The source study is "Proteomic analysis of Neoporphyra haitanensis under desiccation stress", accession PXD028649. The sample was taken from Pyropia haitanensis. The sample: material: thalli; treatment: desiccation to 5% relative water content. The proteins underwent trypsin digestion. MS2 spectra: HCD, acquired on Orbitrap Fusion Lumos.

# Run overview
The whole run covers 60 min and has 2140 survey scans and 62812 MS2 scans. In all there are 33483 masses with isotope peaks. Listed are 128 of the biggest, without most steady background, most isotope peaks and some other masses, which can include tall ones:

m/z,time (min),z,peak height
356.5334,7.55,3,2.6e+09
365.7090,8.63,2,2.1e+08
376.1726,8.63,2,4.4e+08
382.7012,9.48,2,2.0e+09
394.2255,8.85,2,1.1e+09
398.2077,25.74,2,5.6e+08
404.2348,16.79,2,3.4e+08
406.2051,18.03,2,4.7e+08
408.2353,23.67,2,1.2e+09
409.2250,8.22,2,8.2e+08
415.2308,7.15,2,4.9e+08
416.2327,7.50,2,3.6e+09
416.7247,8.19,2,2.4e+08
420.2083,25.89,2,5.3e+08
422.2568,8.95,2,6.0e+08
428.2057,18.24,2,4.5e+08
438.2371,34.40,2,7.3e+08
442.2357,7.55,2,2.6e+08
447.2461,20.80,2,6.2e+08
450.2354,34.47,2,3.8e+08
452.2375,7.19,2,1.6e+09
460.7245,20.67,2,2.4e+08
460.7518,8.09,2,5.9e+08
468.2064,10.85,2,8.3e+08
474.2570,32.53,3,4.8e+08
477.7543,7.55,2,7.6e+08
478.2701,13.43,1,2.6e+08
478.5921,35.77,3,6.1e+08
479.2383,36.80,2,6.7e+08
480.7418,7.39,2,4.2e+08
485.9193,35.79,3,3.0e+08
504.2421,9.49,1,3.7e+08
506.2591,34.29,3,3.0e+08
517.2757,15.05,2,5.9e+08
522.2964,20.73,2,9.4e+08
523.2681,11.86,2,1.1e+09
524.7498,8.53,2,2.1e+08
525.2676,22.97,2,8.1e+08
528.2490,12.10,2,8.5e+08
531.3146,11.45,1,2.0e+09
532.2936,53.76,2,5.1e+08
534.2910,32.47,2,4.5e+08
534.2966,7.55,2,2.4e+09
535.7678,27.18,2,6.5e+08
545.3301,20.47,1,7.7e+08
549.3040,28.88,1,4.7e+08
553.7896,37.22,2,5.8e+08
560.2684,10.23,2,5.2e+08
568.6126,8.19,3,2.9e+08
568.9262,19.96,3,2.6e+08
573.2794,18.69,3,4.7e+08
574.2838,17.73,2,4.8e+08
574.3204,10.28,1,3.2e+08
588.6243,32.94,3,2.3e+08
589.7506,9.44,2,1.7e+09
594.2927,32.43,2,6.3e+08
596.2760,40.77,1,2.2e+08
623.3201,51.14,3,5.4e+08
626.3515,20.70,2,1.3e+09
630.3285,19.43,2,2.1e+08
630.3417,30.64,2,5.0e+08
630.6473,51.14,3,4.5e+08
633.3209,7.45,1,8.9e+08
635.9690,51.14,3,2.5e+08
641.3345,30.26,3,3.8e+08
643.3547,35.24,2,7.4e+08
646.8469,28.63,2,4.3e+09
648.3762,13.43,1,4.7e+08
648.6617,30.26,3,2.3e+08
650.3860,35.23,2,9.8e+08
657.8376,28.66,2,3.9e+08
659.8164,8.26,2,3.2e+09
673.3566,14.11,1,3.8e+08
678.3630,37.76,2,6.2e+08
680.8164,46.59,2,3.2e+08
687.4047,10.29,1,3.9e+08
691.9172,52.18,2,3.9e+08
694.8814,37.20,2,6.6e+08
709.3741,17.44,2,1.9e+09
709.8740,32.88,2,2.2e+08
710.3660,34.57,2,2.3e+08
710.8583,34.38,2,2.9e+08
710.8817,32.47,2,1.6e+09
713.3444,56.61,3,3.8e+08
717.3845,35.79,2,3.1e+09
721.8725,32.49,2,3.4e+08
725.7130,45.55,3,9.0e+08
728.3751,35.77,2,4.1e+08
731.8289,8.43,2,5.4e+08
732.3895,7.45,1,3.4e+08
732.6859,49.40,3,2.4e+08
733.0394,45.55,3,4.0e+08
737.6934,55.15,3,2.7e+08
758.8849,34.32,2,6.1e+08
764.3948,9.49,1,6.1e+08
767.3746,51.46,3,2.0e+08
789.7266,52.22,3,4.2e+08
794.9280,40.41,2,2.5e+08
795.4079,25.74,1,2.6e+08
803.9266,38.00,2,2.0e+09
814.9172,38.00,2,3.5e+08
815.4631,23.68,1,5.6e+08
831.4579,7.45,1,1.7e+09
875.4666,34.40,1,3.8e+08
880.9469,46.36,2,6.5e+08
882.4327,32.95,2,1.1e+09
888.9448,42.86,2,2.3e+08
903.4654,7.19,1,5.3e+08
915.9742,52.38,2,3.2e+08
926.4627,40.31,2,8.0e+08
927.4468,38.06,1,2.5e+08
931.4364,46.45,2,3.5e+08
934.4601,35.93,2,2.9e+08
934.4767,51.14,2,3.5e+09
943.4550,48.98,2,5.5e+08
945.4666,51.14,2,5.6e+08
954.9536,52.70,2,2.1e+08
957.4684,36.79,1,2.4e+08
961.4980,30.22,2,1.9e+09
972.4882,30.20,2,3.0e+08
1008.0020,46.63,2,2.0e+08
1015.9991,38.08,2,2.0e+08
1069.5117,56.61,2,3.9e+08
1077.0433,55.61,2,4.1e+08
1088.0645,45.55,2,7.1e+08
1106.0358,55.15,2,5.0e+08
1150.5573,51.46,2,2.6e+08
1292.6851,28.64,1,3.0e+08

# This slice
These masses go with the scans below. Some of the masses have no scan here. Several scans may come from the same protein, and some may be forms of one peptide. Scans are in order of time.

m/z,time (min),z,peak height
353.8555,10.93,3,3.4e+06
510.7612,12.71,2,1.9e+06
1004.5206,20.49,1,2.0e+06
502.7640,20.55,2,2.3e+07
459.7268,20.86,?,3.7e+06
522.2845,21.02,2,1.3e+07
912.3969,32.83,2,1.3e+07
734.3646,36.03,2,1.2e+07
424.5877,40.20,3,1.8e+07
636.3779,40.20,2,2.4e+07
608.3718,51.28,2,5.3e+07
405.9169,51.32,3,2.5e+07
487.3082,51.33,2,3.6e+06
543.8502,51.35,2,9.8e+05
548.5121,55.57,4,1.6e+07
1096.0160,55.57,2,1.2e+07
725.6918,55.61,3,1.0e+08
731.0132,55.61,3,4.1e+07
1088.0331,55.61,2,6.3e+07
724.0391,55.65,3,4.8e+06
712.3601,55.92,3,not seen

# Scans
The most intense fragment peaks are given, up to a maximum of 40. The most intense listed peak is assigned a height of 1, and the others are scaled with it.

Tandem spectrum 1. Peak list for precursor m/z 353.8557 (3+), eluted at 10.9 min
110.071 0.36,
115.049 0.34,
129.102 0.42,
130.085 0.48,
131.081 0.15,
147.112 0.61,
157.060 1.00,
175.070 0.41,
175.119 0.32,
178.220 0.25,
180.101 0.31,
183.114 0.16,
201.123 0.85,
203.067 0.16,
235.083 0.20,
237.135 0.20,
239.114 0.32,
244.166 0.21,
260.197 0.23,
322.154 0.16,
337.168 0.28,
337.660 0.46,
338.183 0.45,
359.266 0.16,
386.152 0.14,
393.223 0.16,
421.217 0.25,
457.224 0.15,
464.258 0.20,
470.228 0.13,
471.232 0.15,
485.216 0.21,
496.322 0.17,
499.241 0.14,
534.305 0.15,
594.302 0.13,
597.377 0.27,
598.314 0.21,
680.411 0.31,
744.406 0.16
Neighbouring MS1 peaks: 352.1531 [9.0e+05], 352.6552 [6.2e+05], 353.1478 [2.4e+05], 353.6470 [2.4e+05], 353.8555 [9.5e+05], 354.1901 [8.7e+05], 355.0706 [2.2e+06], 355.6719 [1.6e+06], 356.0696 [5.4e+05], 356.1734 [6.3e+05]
Likeliest peptide: SDLM[Oxidation]THVIK
Match probability: 99%
Assignments: imm(H) at 110.071, y1-H2O at 129.102, y1-NH3 at 130.085, y1 at 147.112, a2 at 175.070, b2 at 203.067, y2 at 260.197, internal THV at 338.183, y3 at 359.266, internal M[Oxidation]TH at 386.152, b8(2+) at 457.224, internal M[Oxidation]THV at 485.216, y4 at 496.322, y5 at 597.377, y6-CH4SO at 680.411, y6 at 744.406

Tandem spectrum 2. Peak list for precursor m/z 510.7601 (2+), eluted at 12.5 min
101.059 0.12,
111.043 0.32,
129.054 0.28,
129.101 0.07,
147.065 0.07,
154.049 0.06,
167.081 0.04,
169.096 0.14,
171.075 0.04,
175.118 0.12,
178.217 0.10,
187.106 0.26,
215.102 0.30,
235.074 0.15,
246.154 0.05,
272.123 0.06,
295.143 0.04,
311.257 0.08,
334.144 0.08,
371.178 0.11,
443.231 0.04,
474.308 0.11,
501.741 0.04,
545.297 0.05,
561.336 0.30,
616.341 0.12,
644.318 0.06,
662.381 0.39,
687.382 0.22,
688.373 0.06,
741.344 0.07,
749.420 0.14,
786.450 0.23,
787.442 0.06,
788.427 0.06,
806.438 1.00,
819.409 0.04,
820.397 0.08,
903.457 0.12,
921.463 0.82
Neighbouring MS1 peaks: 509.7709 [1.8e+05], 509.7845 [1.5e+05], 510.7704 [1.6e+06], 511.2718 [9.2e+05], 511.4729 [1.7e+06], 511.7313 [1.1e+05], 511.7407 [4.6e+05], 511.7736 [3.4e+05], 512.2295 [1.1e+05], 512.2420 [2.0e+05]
Likeliest peptide: SM[Oxidation]VAAGLAER
Match probability: 98%
Assignments: b2-CH4SO at 171.075, y1 at 175.118, b2 at 235.074, b3 at 334.144, y5 at 545.297, y6 at 616.341, y7 at 687.382, y8 at 786.450

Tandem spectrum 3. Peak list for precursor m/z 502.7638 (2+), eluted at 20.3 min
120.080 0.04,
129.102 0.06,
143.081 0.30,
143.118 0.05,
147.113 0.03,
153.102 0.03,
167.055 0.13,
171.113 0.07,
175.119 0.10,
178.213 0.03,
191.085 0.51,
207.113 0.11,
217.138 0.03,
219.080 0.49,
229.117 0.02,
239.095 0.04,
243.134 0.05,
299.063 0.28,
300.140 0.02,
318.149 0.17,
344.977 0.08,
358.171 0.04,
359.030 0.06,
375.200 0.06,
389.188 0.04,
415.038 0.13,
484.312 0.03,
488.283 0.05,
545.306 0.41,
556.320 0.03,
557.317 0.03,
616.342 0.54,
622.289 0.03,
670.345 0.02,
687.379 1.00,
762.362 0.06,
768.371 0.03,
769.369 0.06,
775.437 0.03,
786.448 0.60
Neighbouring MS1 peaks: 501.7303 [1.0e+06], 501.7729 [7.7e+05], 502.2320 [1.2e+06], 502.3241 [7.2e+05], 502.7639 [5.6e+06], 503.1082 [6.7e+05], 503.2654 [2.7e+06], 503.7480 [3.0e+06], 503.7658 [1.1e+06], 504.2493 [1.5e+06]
Compared with scan 2, the neutral mass is about 15.99 Da lighter. Shared peaks include scan 2's y1, y5, y6, y7 and y8. Moved by the same mass: that scan's b2 to 219.080, b3 to 318.149.
Likeliest peptide: SMVAAGLAER
Match probability: 99%
Assignments: internal AA at 143.081, internal VA-CO at 143.118, internal VA at 171.113, y1 at 175.119, a2 at 191.085, b2 at 219.080, b3-H2O at 300.140, b3 at 318.149, y3-NH3 at 358.171, y3 at 375.200, b4 at 389.188, y4 at 488.283, y5 at 545.306, y6 at 616.342, y7 at 687.379, y8 at 786.448

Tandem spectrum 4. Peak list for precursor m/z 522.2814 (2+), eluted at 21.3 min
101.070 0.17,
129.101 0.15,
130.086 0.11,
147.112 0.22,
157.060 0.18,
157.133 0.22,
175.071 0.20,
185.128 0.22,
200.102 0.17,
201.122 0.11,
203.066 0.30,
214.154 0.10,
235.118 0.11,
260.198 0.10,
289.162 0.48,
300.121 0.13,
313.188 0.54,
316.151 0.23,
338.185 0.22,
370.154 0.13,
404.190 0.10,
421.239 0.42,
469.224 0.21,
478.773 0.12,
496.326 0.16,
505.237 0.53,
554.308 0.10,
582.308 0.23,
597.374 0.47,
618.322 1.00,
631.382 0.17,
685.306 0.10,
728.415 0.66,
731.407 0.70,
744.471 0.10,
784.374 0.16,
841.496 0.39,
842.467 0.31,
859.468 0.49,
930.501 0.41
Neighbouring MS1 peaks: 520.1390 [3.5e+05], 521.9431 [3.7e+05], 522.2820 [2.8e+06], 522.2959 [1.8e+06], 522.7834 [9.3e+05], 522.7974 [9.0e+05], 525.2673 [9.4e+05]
Against scan 1, the neutral mass is about 16.00 Da lighter. Recurring here: that scan's b2, y1, y2, y4 and y5. Shifted by that mass: that scan's y6 to 728.415.
Likeliest peptide: SDLMTHVIK
Match probability: 99%
Assignments: y1-H2O at 129.101, y1-NH3 at 130.086, y1 at 147.112, a2 at 175.071, b2 at 203.066, y2 at 260.198, b3 at 316.151, internal THV at 338.185, internal MTH at 370.154, internal MTHV at 469.224, y8(2+) at 478.773, y4 at 496.326, y5 at 597.374, b6 at 685.306, y6 at 728.415, b7 at 784.374, y7 at 841.496
Probable co-eluting peptide: IAQILTDNR [z=2] - b2 at 185.128, y2 at 289.162, b3 at 313.188, y3 at 404.190, y4 at 505.237, y5 at 618.322, y6 at 731.407, y7 at 859.468, y8 at 930.501

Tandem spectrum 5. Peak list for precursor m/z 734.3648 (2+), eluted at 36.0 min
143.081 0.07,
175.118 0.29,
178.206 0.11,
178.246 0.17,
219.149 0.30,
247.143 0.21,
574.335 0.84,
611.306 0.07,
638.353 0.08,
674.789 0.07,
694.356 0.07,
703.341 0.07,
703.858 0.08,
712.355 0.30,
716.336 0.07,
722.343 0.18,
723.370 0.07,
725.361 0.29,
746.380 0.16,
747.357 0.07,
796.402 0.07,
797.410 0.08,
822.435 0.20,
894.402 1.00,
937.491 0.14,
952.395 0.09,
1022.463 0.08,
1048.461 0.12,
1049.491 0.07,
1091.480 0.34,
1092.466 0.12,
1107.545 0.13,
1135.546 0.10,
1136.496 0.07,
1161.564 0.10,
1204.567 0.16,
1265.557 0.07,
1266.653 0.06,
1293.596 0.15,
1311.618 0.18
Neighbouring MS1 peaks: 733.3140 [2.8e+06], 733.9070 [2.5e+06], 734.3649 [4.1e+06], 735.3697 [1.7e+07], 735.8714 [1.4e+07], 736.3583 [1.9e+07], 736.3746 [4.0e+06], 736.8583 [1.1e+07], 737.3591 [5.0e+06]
Likeliest peptide: no peptide assigned

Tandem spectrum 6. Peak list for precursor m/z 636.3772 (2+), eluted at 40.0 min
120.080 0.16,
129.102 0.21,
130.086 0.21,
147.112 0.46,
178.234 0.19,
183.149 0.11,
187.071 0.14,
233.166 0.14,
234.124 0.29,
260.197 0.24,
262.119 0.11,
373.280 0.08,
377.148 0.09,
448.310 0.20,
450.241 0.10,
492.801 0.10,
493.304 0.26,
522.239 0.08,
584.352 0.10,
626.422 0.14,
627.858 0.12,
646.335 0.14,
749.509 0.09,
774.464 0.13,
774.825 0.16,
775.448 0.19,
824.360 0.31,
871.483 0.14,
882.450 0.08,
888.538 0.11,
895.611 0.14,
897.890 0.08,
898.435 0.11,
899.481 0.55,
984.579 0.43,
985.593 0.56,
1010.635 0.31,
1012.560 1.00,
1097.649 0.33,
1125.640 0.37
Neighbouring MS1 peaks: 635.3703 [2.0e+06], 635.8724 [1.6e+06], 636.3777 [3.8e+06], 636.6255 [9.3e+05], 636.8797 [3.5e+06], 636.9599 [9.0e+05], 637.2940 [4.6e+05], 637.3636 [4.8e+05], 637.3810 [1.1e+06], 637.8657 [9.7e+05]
Likeliest peptide: NFDLRPGVLIK
Match probability: 99%
Assignments: imm(F) at 120.080, y1-H2O at 129.102, y1-NH3 at 130.086, y1 at 147.112, a2 at 234.124, y2 at 260.197, b2 at 262.119, y3 at 373.280, b3 at 377.148, y8(2+) at 448.310, b8(2+) at 450.241, y6 at 626.422, precursor-NH3(2+) at 627.858, b5 at 646.335, a8 at 871.483, b8-NH3 at 882.450, y8 at 895.611, b8 at 899.481, y9 at 1010.635, b9 at 1012.560, a10 at 1097.649, b10 at 1125.640

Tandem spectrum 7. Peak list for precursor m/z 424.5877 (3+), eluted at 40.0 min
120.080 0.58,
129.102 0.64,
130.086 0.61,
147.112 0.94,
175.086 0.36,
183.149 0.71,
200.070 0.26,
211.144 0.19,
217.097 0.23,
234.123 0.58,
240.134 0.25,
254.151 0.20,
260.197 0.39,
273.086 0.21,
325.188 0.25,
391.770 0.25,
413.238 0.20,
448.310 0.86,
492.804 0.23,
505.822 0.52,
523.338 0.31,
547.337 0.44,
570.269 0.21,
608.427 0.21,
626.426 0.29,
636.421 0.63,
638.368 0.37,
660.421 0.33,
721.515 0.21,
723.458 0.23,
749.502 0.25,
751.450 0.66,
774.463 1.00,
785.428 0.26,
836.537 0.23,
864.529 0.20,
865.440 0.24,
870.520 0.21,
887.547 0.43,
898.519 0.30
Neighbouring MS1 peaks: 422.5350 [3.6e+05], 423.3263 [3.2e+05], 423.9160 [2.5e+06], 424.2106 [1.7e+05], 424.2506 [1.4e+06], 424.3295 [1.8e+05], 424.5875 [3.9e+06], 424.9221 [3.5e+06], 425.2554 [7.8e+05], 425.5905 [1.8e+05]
Same neutral mass as scan 6, in a different charge state and at about the same time. Shared peaks include that scan's y1, y2, y6 and y8(2+).
Likeliest peptide: NFDLRPGVLIK
Match probability: 99%
Assignments: imm(F) at 120.080, y1-H2O at 129.102, y1-NH3 at 130.086, y1 at 147.112, a2 at 234.123, internal PGV at 254.151, y2 at 260.197, y7(2+) at 391.770, y8(2+) at 448.310, y9(2+) at 505.822, y6 at 626.426
Probable co-eluting peptide: EGVPLNLFRPK [z=3] - y4 at 547.337, y5 at 660.421, y6 at 774.463, y7 at 887.547

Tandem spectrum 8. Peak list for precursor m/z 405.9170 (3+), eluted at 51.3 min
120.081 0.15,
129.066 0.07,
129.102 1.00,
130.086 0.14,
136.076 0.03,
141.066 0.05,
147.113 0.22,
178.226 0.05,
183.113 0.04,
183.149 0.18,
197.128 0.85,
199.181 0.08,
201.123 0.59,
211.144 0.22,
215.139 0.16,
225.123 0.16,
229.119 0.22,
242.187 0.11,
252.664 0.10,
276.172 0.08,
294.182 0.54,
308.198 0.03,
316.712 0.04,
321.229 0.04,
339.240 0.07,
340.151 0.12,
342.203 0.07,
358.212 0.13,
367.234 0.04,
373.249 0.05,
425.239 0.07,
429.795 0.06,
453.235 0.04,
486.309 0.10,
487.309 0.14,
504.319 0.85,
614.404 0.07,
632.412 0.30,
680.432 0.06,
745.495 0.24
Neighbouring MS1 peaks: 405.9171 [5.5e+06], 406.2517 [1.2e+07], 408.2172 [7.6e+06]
Likeliest peptide: ELDLLKPIFK
Match probability: 99%
Assignments: imm(F) at 120.081, y1-H2O at 129.102, y1-NH3 at 130.086, y1 at 147.113, internal PI-CO at 183.149, internal LD-CO at 201.123, internal PI at 211.144, a2 at 215.139, b2-H2O at 225.123, internal LD at 229.119, internal LK at 242.187, y4(2+) at 252.664, y2-H2O at 276.172, y2 at 294.182, y5-NH3(2+) at 308.198, y5(2+) at 316.712, internal LKP at 339.240, b3-H2O at 340.151, internal LDL at 342.203, internal PIF at 358.212, y6(2+) at 373.249, y7(2+) at 429.795, b4-H2O at 453.235, y4-H2O at 486.309, y8(2+) at 487.309, y4 at 504.319, y5 at 632.412, y6 at 745.495

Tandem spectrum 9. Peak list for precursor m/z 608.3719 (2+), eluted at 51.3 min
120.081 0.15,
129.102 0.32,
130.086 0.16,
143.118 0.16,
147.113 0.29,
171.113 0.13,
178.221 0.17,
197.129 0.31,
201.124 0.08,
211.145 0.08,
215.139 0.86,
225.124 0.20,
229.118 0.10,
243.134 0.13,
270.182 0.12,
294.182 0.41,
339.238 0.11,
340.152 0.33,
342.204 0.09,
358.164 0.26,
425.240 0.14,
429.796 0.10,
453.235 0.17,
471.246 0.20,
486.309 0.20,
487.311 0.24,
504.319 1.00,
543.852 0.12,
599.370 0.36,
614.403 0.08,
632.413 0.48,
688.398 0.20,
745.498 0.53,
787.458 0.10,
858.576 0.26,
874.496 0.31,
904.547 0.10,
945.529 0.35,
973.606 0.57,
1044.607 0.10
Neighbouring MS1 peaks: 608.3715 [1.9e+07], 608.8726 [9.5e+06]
The same neutral mass as scan 8, in a different charge state and at about the same time. Recurring here: scan 8's y1, y2, y4, y5, y6, y7(2+) and y8(2+).
Likeliest peptide: ELDLLKPIFK
Match probability: 99%
Assignments: imm(F) at 120.081, y1-H2O at 129.102, y1-NH3 at 130.086, y1 at 147.113, internal LD-CO at 201.124, internal PI at 211.145, a2 at 215.139, b2-H2O at 225.124, internal LD at 229.118, b2 at 243.134, y2 at 294.182, internal LKP at 339.238, b3-H2O at 340.152, internal LDL at 342.204, b3 at 358.164, y7(2+) at 429.796, b4-H2O at 453.235, b4 at 471.246, y4-H2O at 486.309, y8(2+) at 487.311, y4 at 504.319, y9(2+) at 543.852, precursor-H2O(2+) at 599.370, y5 at 632.413, y6 at 745.498, y7 at 858.576, b8-H2O at 904.547, y8 at 973.606
Probable co-eluting peptide: GIVASVTEALVR [z=2] - b2 at 171.113, b3 at 270.182, y6 at 688.398, y8 at 874.496, y10 at 1044.607

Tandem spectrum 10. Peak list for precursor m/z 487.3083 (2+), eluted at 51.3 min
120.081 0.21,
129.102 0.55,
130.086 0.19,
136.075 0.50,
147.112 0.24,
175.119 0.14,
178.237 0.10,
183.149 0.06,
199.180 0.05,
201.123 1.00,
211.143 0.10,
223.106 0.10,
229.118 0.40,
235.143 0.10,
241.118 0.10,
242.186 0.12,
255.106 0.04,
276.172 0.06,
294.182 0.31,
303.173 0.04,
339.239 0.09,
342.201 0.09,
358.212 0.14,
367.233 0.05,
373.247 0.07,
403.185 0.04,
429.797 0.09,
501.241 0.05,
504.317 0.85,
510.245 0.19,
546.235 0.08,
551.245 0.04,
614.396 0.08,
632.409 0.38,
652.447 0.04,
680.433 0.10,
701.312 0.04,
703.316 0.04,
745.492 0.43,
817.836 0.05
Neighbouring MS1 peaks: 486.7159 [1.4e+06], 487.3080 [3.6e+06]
Relative to scan 8, the neutral mass is about 242.13 Da lighter. The two peak together, so the shorter may have broken off the longer in the ion source. Recurring here: that scan's y1, y2, y4, y5, y6, y6(2+) and y7(2+).
Likeliest peptide: DLLKPIFK
Match probability: 99%
Assignments: imm(F) at 120.081, y1-H2O at 129.102, y1-NH3 at 130.086, y1 at 147.112, internal PI-CO at 183.149, a2 at 201.123, internal PI at 211.143, b2 at 229.118, internal LK at 242.186, y2-H2O at 276.172, y2 at 294.182, internal LKP at 339.239, b3 at 342.201, internal PIF at 358.212, y6(2+) at 373.247, y7(2+) at 429.797, y4 at 504.317, y5 at 632.409, b6 at 680.433, y6 at 745.492

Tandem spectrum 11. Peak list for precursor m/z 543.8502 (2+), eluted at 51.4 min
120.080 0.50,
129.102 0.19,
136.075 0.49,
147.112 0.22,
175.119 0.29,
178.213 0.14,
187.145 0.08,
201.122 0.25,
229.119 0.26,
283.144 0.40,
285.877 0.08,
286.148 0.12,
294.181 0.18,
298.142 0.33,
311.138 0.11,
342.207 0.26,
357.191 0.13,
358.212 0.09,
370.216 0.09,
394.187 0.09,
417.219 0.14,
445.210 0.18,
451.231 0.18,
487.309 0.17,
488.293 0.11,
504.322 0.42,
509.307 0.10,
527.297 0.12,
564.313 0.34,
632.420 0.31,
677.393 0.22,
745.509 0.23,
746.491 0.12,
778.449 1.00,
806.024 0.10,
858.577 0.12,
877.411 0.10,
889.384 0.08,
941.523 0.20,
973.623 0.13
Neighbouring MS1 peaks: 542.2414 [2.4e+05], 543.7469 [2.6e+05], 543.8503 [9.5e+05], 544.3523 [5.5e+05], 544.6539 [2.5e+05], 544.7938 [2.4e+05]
Compared with scan 10, this peptide measures about 113.08 Da heavier. The two peak together, so the shorter may have broken off the longer in the ion source. Shared peaks include scan 10's y1, y2, y4, y5 and y6. Shifted by that mass: that scan's b2 to 342.207 (b3 here).
Likeliest peptide: LDLLKPIFK
Match probability: 99%
Assignments: imm(F) at 120.080, y1-H2O at 129.102, y1 at 147.112, a2 at 201.122, b2 at 229.119, y2 at 294.181, b3 at 342.207, internal PIF at 358.212, y8(2+) at 487.309, y4 at 504.322, y5 at 632.420, y6 at 745.509, y7 at 858.577, y8 at 973.623

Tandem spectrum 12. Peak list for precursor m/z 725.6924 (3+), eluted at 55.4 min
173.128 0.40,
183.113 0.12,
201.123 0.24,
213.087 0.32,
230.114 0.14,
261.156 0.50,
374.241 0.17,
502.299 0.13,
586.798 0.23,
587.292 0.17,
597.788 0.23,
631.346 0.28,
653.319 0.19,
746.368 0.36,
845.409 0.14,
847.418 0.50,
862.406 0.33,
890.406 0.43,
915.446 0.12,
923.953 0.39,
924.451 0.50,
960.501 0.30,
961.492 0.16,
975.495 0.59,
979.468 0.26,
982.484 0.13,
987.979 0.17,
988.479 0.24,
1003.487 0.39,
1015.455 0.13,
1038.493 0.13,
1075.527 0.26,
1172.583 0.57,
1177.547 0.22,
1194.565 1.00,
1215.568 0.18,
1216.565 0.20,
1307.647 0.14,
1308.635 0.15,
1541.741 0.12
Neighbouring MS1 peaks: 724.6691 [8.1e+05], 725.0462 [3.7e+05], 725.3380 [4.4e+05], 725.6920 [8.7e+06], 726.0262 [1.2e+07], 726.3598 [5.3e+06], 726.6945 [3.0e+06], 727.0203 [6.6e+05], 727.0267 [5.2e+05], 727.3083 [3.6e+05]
Likeliest peptide: no peptide assigned

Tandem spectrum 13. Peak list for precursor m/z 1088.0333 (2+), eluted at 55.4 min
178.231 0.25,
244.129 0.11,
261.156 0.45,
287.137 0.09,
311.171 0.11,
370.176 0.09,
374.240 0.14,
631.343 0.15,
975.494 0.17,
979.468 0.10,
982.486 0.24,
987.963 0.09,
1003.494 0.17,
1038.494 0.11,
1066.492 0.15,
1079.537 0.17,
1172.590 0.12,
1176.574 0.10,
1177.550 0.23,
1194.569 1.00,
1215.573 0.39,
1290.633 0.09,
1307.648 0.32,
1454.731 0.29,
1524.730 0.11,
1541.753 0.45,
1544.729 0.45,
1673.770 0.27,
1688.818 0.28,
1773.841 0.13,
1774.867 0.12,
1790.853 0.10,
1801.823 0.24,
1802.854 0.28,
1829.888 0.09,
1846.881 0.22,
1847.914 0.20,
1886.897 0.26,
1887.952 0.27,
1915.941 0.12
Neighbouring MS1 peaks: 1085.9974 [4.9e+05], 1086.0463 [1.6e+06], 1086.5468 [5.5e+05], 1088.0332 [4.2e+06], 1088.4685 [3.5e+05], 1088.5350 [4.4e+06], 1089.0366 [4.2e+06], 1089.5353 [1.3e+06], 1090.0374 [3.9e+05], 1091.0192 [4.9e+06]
Likeliest peptide: VTQGTFSFLPDLTDEQINK + a sodium ion in place of a proton (+21.982 Da) (site open)
Match probability: 90%
Assignments: y2-NH3 at 244.129, y2 at 261.156, internal TQG at 287.137, b3-H2O at 311.171, y3 at 374.240, y5 at 631.343, y17-NH3(2+) at 979.468, y17(2+) at 987.963, y18(2+) at 1038.494, precursor-NH3(2+) at 1079.537, y10-NH3 at 1177.550, y10 at 1194.569, b11 at 1215.573, y11-NH3 at 1290.633, y11 at 1307.648, y12 at 1454.731, y13-NH3 at 1524.730, y13 at 1541.753, b14 at 1544.729, b15 at 1673.770, y14 at 1688.818, a16 at 1773.841, b16 at 1801.823, y16-NH3 at 1829.888, y16 at 1846.881

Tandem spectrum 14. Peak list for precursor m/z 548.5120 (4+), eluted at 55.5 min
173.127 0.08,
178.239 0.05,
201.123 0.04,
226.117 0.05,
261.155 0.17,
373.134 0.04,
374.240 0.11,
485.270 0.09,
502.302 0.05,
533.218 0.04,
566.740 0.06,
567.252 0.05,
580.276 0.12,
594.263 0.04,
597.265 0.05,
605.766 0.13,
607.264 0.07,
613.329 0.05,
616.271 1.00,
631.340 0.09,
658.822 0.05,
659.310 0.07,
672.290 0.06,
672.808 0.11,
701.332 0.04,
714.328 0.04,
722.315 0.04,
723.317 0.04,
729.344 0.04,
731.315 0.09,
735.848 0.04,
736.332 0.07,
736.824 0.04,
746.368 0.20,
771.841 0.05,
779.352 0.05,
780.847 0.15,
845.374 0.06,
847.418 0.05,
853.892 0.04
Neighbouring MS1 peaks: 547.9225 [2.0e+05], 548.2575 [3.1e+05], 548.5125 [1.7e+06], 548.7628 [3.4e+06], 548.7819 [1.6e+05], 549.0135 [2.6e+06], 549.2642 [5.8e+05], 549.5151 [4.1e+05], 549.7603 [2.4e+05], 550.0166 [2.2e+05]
Compared with scan 13, this peptide measures about 15.97 Da heavier. Shared peaks include that scan's y2, y3 and y5.
Likeliest peptide: VTQGTFSFLPDLTDEQINK with a calcium ion in place of two protons (+37.947 Da); the site is not settled
Match probability: 90%
Assignments: a2 at 173.127, b2 at 201.123, y2 at 261.155, internal DEQ at 373.134, y3 at 374.240, y4-NH3 at 485.270, y4 at 502.302, y10(2+) at 605.766, y5-H2O at 613.329, y5 at 631.340, y6-NH3 at 729.344, y12(2+) at 735.848, y6 at 746.368, y13(2+) at 779.352, y7 at 847.418

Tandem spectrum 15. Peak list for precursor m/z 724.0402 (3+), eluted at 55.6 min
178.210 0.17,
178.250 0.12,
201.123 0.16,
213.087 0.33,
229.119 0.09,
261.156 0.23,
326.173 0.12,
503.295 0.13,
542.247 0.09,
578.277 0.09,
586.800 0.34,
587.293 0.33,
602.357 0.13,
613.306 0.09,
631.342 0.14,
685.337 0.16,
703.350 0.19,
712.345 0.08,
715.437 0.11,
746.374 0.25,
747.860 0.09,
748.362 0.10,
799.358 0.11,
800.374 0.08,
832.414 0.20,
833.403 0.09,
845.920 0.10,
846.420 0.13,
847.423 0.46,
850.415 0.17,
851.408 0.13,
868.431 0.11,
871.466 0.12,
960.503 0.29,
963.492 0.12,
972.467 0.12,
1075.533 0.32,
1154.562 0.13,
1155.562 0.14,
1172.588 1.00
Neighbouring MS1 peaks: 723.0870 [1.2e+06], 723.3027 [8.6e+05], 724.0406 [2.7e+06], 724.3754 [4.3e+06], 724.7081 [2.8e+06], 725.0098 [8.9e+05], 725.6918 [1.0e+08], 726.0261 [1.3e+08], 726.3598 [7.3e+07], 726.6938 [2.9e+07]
Likeliest peptide: LTQGTFSFLPDLTDEQINK with an M+3 precursor
Match probability: 90%
Assignments: internal DL-CO at 201.123, internal PD at 213.087, internal DL at 229.119, y2 at 261.156, b3-NH3 at 326.173, internal PDLTD at 542.247, y10-NH3(2+) at 578.277, y10(2+) at 586.800, y5 at 631.342, y6 at 746.374, y7 at 847.423, y8 at 960.503, y9 at 1075.533, y10-H2O at 1154.562, y10-NH3 at 1155.562, y10 at 1172.588

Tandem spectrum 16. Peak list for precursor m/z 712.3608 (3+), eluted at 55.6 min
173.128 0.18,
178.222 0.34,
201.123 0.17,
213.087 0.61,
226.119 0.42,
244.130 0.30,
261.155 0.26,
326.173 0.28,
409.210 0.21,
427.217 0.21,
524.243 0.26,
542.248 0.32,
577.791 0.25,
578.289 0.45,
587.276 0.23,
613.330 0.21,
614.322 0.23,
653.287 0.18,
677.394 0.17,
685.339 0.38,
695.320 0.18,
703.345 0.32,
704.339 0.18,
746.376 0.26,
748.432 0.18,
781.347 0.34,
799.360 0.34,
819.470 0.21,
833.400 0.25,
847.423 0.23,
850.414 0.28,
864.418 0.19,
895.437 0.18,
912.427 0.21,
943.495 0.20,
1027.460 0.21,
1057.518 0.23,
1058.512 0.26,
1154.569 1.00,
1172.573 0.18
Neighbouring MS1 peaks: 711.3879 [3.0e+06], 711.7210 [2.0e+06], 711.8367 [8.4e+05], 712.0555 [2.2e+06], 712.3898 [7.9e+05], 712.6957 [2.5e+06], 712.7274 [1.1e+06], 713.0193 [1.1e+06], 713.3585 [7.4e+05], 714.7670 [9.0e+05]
Likeliest peptide: no reliable match

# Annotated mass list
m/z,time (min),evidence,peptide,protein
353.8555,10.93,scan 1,SDLM[Oxidation]THVIK,Uncharacterized protein (A0ACC3C0V2)
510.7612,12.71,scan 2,SM[Oxidation]VAAGLAER,Uncharacterized protein (A0ACC3C0V2)
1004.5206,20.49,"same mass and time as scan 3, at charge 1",SMVAAGLAER,Uncharacterized protein (A0ACC3C0V2)
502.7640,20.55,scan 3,SMVAAGLAER,Uncharacterized protein (A0ACC3C0V2)
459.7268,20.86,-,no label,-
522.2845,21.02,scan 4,SDLMTHVIK,Uncharacterized protein (A0ACC3C0V2)
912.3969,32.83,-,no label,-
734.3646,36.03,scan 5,no label,-
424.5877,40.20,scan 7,NFDLRPGVLIK,Uncharacterized protein (A0ACC3C0V2)
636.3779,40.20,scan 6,NFDLRPGVLIK,Uncharacterized protein (A0ACC3C0V2)
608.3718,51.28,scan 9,ELDLLKPIFK,Uncharacterized protein (A0ACC3C0V2)
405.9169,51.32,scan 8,ELDLLKPIFK,Uncharacterized protein (A0ACC3C0V2)
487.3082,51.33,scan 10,DLLKPIFK,Uncharacterized protein (A0ACC3C0V2)
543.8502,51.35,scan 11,LDLLKPIFK,Uncharacterized protein (A0ACC3C0V2)
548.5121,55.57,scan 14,VTQGTFSFLPDLTDEQINK + a calcium ion in place of two protons (+37.947 Da) (site open),rbcS
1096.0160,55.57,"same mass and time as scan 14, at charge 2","VTQGTFSFLPDLTDEQINK plus a calcium ion in place of two protons (+37.947 Da), site not determined",rbcS
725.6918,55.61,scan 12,no label,-
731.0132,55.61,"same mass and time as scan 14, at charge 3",VTQGTFSFLPDLTDEQINK with a calcium ion in place of two protons (+37.947 Da); the site is not settled,rbcS
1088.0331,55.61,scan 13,VTQGTFSFLPDLTDEQINK + a sodium ion in place of a proton (+21.982 Da) (site open),rbcS
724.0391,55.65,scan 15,LTQGTFSFLPDLTDEQINK with an M+3 precursor,a variant or close relative of rbcS
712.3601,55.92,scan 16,no label,-

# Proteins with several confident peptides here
- Scans 1, 2, 3, 4, 6, 7, 8, 9, 10 and 11: 6 peptides of Uncharacterized protein (I4F81_006331, A0ACC3C0V2, Pyropia yezoensis). These scans cover residues 212-220, 296-305 and 344-364 of its 387 residues.
- Scans 13, 14 and 15: 2 peptides of Ribulose bisphosphate carboxylase small subunit (rbcS, Q760R4, Pyropia haitanensis) or of its close relatives.